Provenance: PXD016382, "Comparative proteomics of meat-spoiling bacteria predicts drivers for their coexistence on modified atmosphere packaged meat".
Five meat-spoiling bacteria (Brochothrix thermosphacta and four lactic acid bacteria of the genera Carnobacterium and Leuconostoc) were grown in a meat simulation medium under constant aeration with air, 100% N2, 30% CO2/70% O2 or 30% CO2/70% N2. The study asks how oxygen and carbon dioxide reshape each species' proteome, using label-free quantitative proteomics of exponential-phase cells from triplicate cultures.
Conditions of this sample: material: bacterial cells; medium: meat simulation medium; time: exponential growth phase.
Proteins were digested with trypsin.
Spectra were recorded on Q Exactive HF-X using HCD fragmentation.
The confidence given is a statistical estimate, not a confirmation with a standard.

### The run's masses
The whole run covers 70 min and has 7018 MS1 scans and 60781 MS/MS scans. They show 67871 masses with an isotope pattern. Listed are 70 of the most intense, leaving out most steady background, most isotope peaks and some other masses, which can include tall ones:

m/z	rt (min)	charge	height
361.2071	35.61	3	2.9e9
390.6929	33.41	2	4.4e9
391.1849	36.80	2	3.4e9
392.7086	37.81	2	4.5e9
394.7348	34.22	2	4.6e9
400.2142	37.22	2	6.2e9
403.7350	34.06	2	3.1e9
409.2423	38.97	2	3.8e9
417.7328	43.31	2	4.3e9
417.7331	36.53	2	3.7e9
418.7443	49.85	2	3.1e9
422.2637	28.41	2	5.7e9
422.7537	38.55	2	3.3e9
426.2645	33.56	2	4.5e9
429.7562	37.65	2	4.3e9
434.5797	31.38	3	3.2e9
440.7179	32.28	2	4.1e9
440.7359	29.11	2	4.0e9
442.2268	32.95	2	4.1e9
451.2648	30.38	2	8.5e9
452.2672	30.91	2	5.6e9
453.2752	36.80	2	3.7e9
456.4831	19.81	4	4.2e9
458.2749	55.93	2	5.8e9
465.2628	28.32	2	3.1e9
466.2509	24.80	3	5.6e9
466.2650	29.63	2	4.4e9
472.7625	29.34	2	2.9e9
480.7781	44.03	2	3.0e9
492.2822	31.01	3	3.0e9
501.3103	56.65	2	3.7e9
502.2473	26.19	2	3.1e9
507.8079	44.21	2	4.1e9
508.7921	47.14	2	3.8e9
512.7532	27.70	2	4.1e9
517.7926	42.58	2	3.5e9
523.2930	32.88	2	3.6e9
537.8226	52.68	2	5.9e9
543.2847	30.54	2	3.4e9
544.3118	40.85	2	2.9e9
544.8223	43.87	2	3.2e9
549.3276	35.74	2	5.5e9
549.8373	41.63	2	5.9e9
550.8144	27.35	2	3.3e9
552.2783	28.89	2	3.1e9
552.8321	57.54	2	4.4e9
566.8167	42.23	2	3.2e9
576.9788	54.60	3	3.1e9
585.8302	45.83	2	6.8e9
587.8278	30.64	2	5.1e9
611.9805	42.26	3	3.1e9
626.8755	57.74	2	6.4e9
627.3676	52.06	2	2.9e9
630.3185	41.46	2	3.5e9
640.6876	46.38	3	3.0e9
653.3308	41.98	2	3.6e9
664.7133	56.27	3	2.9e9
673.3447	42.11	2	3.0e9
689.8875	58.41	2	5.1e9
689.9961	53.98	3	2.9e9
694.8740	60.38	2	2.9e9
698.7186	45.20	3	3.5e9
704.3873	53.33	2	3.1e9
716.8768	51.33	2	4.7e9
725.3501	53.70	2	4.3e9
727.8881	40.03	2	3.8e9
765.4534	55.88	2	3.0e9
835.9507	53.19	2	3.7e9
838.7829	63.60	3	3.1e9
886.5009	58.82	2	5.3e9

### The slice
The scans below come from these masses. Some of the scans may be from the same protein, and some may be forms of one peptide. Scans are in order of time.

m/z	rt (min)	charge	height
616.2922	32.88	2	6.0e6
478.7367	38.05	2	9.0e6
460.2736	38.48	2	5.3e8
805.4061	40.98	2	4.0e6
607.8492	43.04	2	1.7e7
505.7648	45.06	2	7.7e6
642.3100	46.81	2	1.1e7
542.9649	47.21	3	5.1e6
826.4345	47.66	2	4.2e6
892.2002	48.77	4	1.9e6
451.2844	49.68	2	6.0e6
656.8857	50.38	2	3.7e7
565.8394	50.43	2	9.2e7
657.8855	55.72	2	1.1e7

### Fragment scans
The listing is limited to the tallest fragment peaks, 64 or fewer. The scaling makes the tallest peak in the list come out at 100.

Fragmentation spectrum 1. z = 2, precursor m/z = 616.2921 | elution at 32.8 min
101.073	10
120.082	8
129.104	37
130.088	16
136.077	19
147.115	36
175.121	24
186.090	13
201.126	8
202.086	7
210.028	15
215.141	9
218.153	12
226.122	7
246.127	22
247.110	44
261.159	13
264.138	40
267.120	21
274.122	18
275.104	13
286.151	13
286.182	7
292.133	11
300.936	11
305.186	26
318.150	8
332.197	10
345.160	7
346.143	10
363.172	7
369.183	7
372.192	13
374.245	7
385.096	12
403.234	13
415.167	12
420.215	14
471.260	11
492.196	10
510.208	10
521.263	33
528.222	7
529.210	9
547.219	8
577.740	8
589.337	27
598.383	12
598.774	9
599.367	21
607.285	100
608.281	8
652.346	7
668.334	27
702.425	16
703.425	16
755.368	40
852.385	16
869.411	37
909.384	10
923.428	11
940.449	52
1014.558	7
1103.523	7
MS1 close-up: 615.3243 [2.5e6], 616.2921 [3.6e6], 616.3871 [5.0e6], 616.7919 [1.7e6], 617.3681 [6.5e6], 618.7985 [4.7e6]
Potential peptides:
1. QYANSFTDSAK | 0.99
Source protein: BMP family protein (KII88_07435, A0AB35G0Q1)
Fragment annotation: 101.073 = a1 | 120.082 = F immonium | 129.104 = y1-H2O | 130.088 = y1-NH3 | 136.077 = Y immonium | 147.115 = y1 | 186.090 = int. AN | 201.126 = y2-NH3 | 202.086 = int. NS | 218.153 = y2 | 264.138 = a2 | 274.122 = b2-H2O | 275.104 = b2-NH3 | 292.133 = b2 | 305.186 = y3 | 345.160 = b3-H2O | 346.143 = b3-NH3 | 363.172 = b3 | 369.183 = y7-H2O^2+ | 420.215 = y4 | 521.263 = y5 | 547.219 = b5-NH3 | 607.285 = parent-H2O^2+ | 668.334 = y6 | 755.368 = y7 | 852.385 = y8-NH3 | 869.411 = y8 | 909.384 = b8-H2O | 923.428 = y9-NH3 | 940.449 = y9 | 1103.523 = y10

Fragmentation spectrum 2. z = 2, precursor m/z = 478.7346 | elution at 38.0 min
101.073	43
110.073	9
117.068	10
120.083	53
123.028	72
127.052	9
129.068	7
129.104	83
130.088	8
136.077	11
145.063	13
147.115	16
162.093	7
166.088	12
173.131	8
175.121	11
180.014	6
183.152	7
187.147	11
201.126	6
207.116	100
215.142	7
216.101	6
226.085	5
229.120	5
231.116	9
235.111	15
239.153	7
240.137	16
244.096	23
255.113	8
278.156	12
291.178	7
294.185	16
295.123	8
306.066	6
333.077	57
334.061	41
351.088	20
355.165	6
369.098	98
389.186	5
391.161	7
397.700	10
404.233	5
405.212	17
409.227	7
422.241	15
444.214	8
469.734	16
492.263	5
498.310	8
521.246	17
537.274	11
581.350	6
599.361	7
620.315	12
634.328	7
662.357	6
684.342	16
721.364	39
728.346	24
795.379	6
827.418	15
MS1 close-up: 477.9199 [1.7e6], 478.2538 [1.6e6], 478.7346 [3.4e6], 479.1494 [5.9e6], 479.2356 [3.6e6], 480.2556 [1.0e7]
Potential peptides:
1. GSQFDQKF | 0.99
Source protein: BMP family protein (KII88_07435, A0AB35G0Q1)
Fragment annotation: 101.073 = Q immonium | 117.068 = a2 | 120.083 = F immonium | 127.052 = b2-H2O | 145.063 = b2 | 166.088 = y1 | 255.113 = b3-H2O | 294.185 = y2 | 397.700 = y6-H2O^2+ | 404.233 = y3-H2O | 422.241 = y3 | 537.274 = y4 | 684.342 = y5 | 795.379 = y6-NH3
Further peaks fit a co-eluting peptide: KVGFDSFR [z=2] - 175.121 = y1 | 409.227 = y3 | 634.328 = b6 | 728.346 = y6 | 827.418 = y7

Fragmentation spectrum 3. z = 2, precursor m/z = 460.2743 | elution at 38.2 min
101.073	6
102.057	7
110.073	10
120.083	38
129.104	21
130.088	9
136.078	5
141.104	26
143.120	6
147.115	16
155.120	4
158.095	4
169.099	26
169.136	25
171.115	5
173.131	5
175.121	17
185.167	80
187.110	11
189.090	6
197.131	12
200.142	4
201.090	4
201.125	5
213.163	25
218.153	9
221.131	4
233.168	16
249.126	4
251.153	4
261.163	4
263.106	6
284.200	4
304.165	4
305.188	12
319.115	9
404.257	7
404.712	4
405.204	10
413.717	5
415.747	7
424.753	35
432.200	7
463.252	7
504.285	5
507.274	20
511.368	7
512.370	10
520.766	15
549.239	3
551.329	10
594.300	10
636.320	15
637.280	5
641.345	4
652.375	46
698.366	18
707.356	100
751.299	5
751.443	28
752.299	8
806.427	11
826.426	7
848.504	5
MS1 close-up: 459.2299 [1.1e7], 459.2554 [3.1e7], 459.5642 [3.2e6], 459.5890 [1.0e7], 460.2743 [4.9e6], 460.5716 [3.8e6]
Potential peptides:
1. APVTFVSAK | 0.99
Source protein: Aminotransferase class III-fold pyridoxal phosphate-dependent enzyme (KII88_00175, A0AB35FW57)
Fragment annotation: 120.083 = F immonium | 129.104 = y1-H2O | 130.088 = y1-NH3 | 141.104 = a2 | 147.115 = y1 | 169.099 = b2 | 200.142 = y2-H2O | 201.125 = y2-NH3 | 218.153 = y2 | 305.188 = y3 | 404.257 = y4 | 415.747 = y8-H2O^2+ | 424.753 = y8^2+ | 551.329 = y5 | 652.375 = y6 | 751.443 = y7 | 848.504 = y8
Further peaks fit a co-eluting peptide: LVAEFNAR [z=2] - 175.121 = y1 | 213.163 = b2 | 284.200 = b3 | 507.274 = y4 | 636.320 = y5 | 707.356 = y6 | 806.427 = y7

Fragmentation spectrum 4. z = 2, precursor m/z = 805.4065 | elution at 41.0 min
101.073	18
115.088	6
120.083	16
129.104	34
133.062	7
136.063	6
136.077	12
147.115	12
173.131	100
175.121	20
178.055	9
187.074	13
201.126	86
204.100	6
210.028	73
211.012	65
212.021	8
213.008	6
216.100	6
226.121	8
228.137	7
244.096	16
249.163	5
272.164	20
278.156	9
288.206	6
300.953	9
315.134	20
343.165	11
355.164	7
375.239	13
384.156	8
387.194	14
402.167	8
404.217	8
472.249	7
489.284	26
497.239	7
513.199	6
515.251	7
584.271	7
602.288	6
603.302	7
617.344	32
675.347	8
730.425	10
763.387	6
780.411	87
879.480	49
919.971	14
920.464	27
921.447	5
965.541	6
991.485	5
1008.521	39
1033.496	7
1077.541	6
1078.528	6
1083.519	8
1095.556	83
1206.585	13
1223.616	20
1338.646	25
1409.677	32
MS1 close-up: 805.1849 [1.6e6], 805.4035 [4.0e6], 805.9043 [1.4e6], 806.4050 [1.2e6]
Potential peptides:
1. SIADQSEVYQNSLR | 0.99
Source protein: D-alanyl-D-alanine carboxypeptidase (C122C_1506, A0ABM9V6T6)
Fragment annotation: 101.073 = Q immonium | 136.077 = Y immonium | 173.131 = a2 | 175.121 = y1 | 187.074 = int. AD | 201.126 = b2 | 216.100 = int. QS | 244.096 = int. DQ | 272.164 = b3 | 288.206 = y2 | 315.134 = int. ADQ | 375.239 = y3 | 387.194 = b4 | 402.167 = int. ADQS | 489.284 = y4 | 497.239 = b5-H2O | 515.251 = b5 | 584.271 = b6-H2O | 602.288 = b6 | 603.302 = y10-H2O^2+ | 617.344 = y5 | 763.387 = y6-NH3 | 780.411 = y6 | 879.480 = y7 | 1008.521 = y8 | 1077.541 = y9-H2O | 1078.528 = y9-NH3 | 1095.556 = y9 | 1206.585 = y10-NH3 | 1223.616 = y10 | 1338.646 = y11 | 1409.677 = y12

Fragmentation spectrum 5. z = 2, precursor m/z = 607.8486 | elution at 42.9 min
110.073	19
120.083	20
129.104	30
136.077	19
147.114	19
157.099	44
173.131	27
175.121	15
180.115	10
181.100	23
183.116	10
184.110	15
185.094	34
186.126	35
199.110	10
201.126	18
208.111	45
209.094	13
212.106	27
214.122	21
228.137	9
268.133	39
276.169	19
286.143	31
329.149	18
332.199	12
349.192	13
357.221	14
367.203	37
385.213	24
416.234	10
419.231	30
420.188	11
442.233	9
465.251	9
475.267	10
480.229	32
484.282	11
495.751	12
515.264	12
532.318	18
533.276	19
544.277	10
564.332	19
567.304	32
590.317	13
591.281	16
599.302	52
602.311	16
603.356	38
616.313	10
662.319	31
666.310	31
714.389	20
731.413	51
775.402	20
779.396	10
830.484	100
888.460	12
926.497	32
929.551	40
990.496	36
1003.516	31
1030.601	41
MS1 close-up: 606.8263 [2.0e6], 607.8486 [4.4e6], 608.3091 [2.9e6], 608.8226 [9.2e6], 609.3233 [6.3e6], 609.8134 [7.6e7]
Potential peptides:
1. SPTVVQALSGQK | 0.99
Source protein: Aquaporin (KII88_00115, A0AB35FVI0)
Fragment annotation: 129.104 = y1-H2O | 147.114 = y1 | 157.099 = a2 | 173.131 = int. TV-CO | 181.100 = int. PT-H2O | 183.116 = int. TV-H2O | 185.094 = b2 | 199.110 = int. PT | 201.126 = int. TV | 228.137 = int. VQ | 268.133 = b3-H2O | 286.143 = b3 | 332.199 = y3 | 357.221 = a4 | 367.203 = b4-H2O | 385.213 = b4 | 419.231 = y4 | 484.282 = b5 | 532.318 = y5 | 564.332 = y11^2+ | 603.356 = y6 | 714.389 = y7-NH3 | 731.413 = y7 | 830.484 = y8 | 929.551 = y9 | 1030.601 = y10
Further peaks fit a co-eluting peptide: QPPNLWSM[Oxidation]AR [z=2] - 175.121 = y1 | 480.229 = y4 | 666.310 = y5 | 779.396 = y6 | 990.496 = y8

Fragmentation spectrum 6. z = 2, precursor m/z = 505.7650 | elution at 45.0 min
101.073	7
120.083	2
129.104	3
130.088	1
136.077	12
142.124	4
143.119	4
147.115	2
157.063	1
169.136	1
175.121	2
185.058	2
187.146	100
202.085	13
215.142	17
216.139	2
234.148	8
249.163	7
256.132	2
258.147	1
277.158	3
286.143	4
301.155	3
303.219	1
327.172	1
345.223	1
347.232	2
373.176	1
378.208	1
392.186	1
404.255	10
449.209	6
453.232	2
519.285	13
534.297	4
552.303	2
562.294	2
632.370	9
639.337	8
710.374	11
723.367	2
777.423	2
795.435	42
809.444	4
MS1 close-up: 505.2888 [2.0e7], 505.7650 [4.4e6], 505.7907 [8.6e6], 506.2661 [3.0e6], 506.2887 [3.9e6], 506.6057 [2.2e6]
Potential peptides:
1. SNVASVMFR | 0.90
Source protein: BMP family protein (KII88_07435, A0AB35G0Q1)
Fragment annotation: 120.083 = F immonium | 175.121 = y1 | 185.058 = b2-NH3 | 202.085 = b2 | 301.155 = b3 | 453.232 = y3 | 552.303 = y4 | 639.337 = y5 | 710.374 = y6 | 809.444 = y7

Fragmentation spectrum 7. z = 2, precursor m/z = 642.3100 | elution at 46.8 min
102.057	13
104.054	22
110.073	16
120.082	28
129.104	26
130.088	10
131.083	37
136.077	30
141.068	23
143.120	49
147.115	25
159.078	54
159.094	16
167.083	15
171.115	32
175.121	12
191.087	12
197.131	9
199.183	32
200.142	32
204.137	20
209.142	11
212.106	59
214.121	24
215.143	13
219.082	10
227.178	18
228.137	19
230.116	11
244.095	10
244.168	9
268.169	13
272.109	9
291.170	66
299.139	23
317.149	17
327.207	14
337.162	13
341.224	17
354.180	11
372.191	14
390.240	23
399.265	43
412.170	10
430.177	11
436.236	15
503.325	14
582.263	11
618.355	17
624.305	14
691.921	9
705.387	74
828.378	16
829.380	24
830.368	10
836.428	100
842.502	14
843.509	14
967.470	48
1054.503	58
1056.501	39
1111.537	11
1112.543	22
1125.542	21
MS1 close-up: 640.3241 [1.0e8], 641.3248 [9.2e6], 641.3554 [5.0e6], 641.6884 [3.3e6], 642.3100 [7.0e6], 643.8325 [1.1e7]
Potential peptides:
1. ASASMMSDLVSGK | 0.99
Source protein: SUF system NifU family Fe-S cluster assembly protein (KII88_08165, A0AB35G113)
Fragment annotation: 104.054 = M immonium | 129.104 = y1-H2O | 130.088 = y1-NH3 | 131.083 = a2 | 141.068 = b2-H2O | 147.115 = y1 | 159.078 = b2 | 191.087 = int. SM-CO | 204.137 = y2 | 212.106 = b3-H2O | 219.082 = int. SM | 230.116 = b3 | 291.170 = y3 | 299.139 = b4-H2O | 317.149 = b4 | 390.240 = y4 | 430.177 = b5-H2O | 503.325 = y5 | 618.355 = y6 | 705.387 = y7 | 836.428 = y8 | 967.470 = y9 | 1054.503 = y10 | 1125.542 = y11

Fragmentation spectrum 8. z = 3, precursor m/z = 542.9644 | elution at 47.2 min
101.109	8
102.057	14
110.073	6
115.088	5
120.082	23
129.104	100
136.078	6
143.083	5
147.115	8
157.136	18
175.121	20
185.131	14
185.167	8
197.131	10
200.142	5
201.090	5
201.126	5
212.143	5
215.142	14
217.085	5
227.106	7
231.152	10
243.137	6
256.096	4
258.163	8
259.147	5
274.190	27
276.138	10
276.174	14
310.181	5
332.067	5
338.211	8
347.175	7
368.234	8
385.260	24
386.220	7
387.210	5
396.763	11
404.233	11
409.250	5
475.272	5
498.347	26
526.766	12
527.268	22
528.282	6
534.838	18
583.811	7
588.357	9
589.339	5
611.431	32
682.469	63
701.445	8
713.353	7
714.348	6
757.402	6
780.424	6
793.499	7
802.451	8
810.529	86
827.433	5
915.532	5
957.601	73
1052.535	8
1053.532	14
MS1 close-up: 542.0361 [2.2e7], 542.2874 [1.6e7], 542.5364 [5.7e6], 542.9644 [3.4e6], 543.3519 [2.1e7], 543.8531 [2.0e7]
Potential peptides:
1. LAEFNHLNVVTDVR | 0.99
Source protein: Aminotransferase class III-fold pyridoxal phosphate-dependent enzyme (KII88_00175, A0AB35FW57)
Fragment annotation: 102.057 = E immonium | 110.073 = H immonium | 120.082 = F immonium | 157.136 = a2 | 175.121 = y1 | 185.131 = b2 | 274.190 = y2 | 589.339 = y5 | 757.402 = y13^2+ | 802.451 = y7 | 915.532 = y8
Further peaks fit a co-eluting peptide: KFQAILPLR [z=2] - 276.174 = b2 | 385.260 = y3 | 404.233 = b3 | 475.272 = b4 | 498.347 = y4 | 588.357 = b5 | 611.431 = y5 | 682.469 = y6 | 701.445 = b6 | 810.529 = y7 | 957.601 = y8

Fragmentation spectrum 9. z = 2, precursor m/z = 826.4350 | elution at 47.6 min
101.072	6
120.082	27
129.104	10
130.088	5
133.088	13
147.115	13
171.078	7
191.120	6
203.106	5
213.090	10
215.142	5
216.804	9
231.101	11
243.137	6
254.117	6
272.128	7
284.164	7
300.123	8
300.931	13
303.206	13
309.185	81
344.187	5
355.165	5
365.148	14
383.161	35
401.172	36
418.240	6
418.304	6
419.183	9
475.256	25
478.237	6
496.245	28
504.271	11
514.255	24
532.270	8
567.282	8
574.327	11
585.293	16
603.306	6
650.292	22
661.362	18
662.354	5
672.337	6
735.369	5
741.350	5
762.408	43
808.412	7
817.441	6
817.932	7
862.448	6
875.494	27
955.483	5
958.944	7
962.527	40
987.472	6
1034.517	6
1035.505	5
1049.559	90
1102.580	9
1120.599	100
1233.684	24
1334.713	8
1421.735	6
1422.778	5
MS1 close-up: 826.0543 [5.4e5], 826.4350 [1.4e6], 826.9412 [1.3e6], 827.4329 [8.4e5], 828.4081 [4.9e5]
Potential peptides:
1. ETSTLASSITSVGDGVK | 0.99
Source protein: BMP family protein (KII88_07435, A0AB35G0Q1)
Fragment annotation: 129.104 = y1-H2O | 130.088 = y1-NH3 | 147.115 = y1 | 203.106 = a2 | 213.090 = b2-H2O | 215.142 = int. TL | 231.101 = b2 | 272.128 = int. VGD | 300.123 = b3-H2O | 303.206 = y3 | 401.172 = b4-H2O | 419.183 = b4 | 475.256 = y5 | 504.271 = a5 | 514.255 = b5-H2O | 532.270 = b5 | 574.327 = y6 | 585.293 = b6-H2O | 603.306 = b6 | 661.362 = y7 | 762.408 = y8 | 875.494 = y9 | 962.527 = y10 | 1049.559 = y11 | 1102.580 = y12-H2O | 1120.599 = y12 | 1233.684 = y13

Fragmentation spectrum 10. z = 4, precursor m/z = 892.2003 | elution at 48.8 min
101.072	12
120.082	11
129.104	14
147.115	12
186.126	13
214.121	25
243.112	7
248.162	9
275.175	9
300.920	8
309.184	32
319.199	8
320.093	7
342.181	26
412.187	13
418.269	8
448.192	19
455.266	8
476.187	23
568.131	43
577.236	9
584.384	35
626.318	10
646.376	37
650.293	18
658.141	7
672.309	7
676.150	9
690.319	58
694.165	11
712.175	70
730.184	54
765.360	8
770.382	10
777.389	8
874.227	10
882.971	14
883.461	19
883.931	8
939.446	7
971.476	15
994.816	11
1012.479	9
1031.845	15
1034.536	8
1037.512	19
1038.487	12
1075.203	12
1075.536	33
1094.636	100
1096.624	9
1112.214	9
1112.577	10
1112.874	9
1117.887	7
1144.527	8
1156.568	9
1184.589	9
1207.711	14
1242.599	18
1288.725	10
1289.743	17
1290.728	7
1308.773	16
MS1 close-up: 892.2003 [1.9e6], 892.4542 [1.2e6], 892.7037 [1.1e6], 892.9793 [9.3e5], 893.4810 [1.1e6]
Potential peptides:
1. VNQLQAGQNKPVTYFTASDHSDLDQNFNLATK with an M+1 precursor | 0.70
2. VNQLQAGQN[Deamidated]KPVTYFTASDHSDLDQNFNLATK | 0.10
Either deamidation, or the instrument picked a heavier isotope.
Source protein: BMP family protein (KII88_07435, A0AB35G0Q1)
Fragment annotation, taking the likeliest candidate: 101.072 = Q immonium | 120.082 = F immonium | 129.104 = y1-H2O | 147.115 = y1 | 186.126 = a2 | 214.121 = b2 | 248.162 = y2 | 319.199 = y3 | 342.181 = b3 | 455.266 = b4 | 994.816 = y27^3+ | 1012.479 = y18^2+ | 1037.512 = y28^3+ | 1075.203 = y29^3+ | 1075.536 = y29^3+ 13C | 1117.887 = y30^3+ | 1144.527 = y20^2+ | 1242.599 = y22^2+

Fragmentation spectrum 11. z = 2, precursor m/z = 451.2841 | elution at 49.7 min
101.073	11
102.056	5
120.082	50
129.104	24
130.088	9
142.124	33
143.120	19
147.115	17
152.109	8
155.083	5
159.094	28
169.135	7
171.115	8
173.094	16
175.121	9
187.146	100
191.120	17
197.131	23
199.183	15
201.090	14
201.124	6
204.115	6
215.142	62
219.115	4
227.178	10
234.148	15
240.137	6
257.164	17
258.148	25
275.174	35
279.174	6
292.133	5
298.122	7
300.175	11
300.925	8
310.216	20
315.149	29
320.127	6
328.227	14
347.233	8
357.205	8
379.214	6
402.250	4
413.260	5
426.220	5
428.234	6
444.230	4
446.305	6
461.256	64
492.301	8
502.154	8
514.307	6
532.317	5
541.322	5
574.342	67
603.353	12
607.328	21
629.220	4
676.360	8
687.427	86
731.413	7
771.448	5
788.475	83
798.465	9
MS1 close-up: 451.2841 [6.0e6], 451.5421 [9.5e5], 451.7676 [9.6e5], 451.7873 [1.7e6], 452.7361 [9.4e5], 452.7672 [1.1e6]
Potential peptides:
1. ITILWQK | 0.99
Source protein: a variant or close relative of Aminotransferase class III-fold pyridoxal phosphate-dependent enzyme (KII88_00175, A0AB35FW57)
Fragment annotation: 101.073 = Q immonium | 129.104 = y1-H2O | 130.088 = y1-NH3 | 147.115 = y1 | 159.094 = W immonium | 187.146 = a2 | 197.131 = b2-H2O | 199.183 = int. IL-CO | 215.142 = b2 | 227.178 = int. IL | 257.164 = y2-H2O | 258.148 = y2-NH3 | 275.174 = y2 | 300.175 = int. LW | 310.216 = b3-H2O | 315.149 = int. WQ | 328.227 = b3 | 413.260 = int. ILW | 428.234 = int. LWQ | 444.230 = y3-NH3 | 461.256 = y3 | 514.307 = int. TILW | 541.322 = int. ILWQ | 574.342 = y4 | 687.427 = y5 | 771.448 = y6-NH3 | 788.475 = y6

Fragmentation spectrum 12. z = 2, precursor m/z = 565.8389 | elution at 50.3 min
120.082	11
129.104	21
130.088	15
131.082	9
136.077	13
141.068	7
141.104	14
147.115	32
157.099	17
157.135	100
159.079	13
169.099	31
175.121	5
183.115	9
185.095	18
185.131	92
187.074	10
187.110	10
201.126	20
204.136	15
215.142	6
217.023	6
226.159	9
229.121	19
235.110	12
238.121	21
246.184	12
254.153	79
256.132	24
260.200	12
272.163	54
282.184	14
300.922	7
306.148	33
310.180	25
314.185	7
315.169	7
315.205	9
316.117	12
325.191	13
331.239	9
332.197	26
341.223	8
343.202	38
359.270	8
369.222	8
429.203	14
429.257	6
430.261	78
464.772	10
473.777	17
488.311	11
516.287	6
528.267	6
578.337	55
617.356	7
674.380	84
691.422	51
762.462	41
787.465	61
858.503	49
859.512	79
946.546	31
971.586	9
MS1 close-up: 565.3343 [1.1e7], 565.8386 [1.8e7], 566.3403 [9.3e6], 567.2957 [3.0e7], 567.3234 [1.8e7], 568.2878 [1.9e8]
Potential peptides:
1. ALSPAIFVQGK | 0.99
Source protein: Aquaporin (KII88_00115, A0AB35FVI0)
Fragment annotation: 120.082 = F immonium | 129.104 = y1-H2O | 130.088 = y1-NH3 | 141.104 = int. PA-CO | 147.115 = y1 | 157.099 = int. SP-CO | 157.135 = a2 | 169.099 = int. PA | 183.115 = int. LS-H2O | 185.095 = int. SP | 185.131 = b2 | 187.110 = y2-NH3 | 201.126 = int. LS | 204.136 = y2 | 238.121 = int. SPA-H2O | 254.153 = b3-H2O | 256.132 = int. SPA | 272.163 = b3 | 282.184 = int. PAI | 314.185 = y3-H2O | 315.169 = y3-NH3 | 332.197 = y3 | 429.257 = int. PAIF | 430.261 = y8^2+ | 464.772 = y9-H2O^2+ | 473.777 = y9^2+ | 578.337 = y5 | 691.422 = y6 | 762.462 = y7 | 859.512 = y8 | 946.546 = y9

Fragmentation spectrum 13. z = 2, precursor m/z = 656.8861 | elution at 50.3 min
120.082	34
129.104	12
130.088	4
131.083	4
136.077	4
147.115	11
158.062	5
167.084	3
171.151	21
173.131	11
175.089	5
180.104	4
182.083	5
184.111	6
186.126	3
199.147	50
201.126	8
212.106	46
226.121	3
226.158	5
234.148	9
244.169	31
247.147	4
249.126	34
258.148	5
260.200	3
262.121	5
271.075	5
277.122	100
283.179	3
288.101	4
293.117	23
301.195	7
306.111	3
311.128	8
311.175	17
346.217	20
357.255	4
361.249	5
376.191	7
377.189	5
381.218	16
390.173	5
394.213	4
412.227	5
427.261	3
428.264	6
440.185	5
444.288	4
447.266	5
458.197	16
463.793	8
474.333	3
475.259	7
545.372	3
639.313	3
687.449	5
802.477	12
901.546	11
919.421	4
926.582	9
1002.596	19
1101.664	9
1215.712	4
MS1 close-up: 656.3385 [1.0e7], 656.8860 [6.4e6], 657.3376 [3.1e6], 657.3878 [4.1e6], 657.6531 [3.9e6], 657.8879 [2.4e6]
Potential peptides:
1. PNVTVDAAALTLK | 0.90
Fragment annotation: 129.104 = y1-H2O | 130.088 = y1-NH3 | 147.115 = y1 | 184.111 = a2 | 212.106 = b2 | 260.200 = y2 | 283.179 = a3 | 311.175 = b3 | 361.249 = y3 | 394.213 = b4-H2O | 412.227 = b4 | 474.333 = y4 | 545.372 = y5 | 687.449 = y7 | 802.477 = y8 | 901.546 = y9 | 1002.596 = y10 | 1101.664 = y11 | 1215.712 = y12

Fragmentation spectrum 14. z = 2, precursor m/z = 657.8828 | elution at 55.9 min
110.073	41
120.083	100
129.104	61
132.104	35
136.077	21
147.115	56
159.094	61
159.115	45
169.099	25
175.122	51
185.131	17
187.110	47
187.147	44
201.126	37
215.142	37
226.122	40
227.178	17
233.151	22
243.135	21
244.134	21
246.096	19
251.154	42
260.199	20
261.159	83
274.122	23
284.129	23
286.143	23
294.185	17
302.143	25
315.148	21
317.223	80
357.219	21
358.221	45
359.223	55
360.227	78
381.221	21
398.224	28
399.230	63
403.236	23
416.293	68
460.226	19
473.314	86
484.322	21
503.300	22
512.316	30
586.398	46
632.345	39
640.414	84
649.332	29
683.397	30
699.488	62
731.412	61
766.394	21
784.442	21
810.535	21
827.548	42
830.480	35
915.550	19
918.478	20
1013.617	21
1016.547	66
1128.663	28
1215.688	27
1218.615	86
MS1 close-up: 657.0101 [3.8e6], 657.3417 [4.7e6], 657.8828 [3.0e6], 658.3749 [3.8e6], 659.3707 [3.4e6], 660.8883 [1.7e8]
Potential peptides:
1. VSDWQLILVNK | 0.99
Source protein: D-alanyl-D-alanine carboxypeptidase (C122C_1506, A0ABM9V6T6)
Fragment annotation: 129.104 = y1-H2O | 147.115 = y1 | 159.094 = W immonium | 159.115 = a2 | 169.099 = b2-H2O | 187.110 = b2 | 244.134 = y2-NH3 | 261.159 = y2 | 284.129 = b3-H2O | 302.143 = b3 | 360.227 = y3 | 473.314 = y4 | 586.398 = y5 | 699.488 = y6 | 827.548 = y7 | 1013.617 = y8 | 1128.663 = y9 | 1215.688 = y10
Further peaks fit a co-eluting peptide: LSVGEVVEGTVAR [z=2] - 175.122 = y1 | 201.126 = b2 | 357.219 = b4 | 503.300 = y5 | 632.345 = y6 | 731.412 = y7 | 830.480 = y8 | 1016.547 = y10

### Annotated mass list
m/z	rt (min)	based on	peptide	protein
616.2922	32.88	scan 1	QYANSFTDSAK	BMP family protein (A0AB35G0Q1)
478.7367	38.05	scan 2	GSQFDQKF	BMP family protein (A0AB35G0Q1)
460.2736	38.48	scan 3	APVTFVSAK	Aminotransferase class III-fold pyridoxal phosphate-dependent enzyme (A0AB35FW57)
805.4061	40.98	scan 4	SIADQSEVYQNSLR	D-alanyl-D-alanine carboxypeptidase (A0ABM9V6T6)
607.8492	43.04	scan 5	SPTVVQALSGQK	Aquaporin (A0AB35FVI0)
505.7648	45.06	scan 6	SNVASVMFR	BMP family protein (A0AB35G0Q1)
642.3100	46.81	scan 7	ASASMMSDLVSGK	SUF system NifU family Fe-S cluster assembly protein (A0AB35G113)
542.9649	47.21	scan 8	LAEFNHLNVVTDVR	Aminotransferase class III-fold pyridoxal phosphate-dependent enzyme (A0AB35FW57)
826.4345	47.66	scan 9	ETSTLASSITSVGDGVK	BMP family protein (A0AB35G0Q1)
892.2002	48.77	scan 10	VNQLQAGQNKPVTYFTASDHSDLDQNFNLATK with an M+1 precursor (uncertain)	BMP family protein (A0AB35G0Q1)
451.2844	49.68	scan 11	ITILWQK	a variant or close relative of Aminotransferase class III-fold pyridoxal phosphate-dependent enzyme (A0AB35FW57)
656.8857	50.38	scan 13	PNVTVDAAALTLK	-
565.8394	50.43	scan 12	ALSPAIFVQGK	Aquaporin (A0AB35FVI0)
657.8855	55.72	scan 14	VSDWQLILVNK	D-alanyl-D-alanine carboxypeptidase (A0ABM9V6T6)

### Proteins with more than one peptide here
- Scans 1, 2, 6, 9 and 10: 5 peptides of BMP family protein (KII88_07435, A0AB35G0Q1). These scans cover residues 69-100, 141-149, 207-217, 286-302 and 364-371 of its 371 residues.
- Scans 3, 8 and 11: 3 peptides of Aminotransferase class III-fold pyridoxal phosphate-dependent enzyme (KII88_00175, A0AB35FW57) or of its close relatives.
- Scans 4 and 14: 2 peptides of D-alanyl-D-alanine carboxypeptidase (C122C_1506, A0ABM9V6T6). These scans cover residues 60-70 and 120-133 of its 257 residues.
- Scans 5 and 12: 2 peptides of Aquaporin (KII88_00115, A0AB35FVI0). These scans cover residues 105-116 and 195-205 of its 239 residues.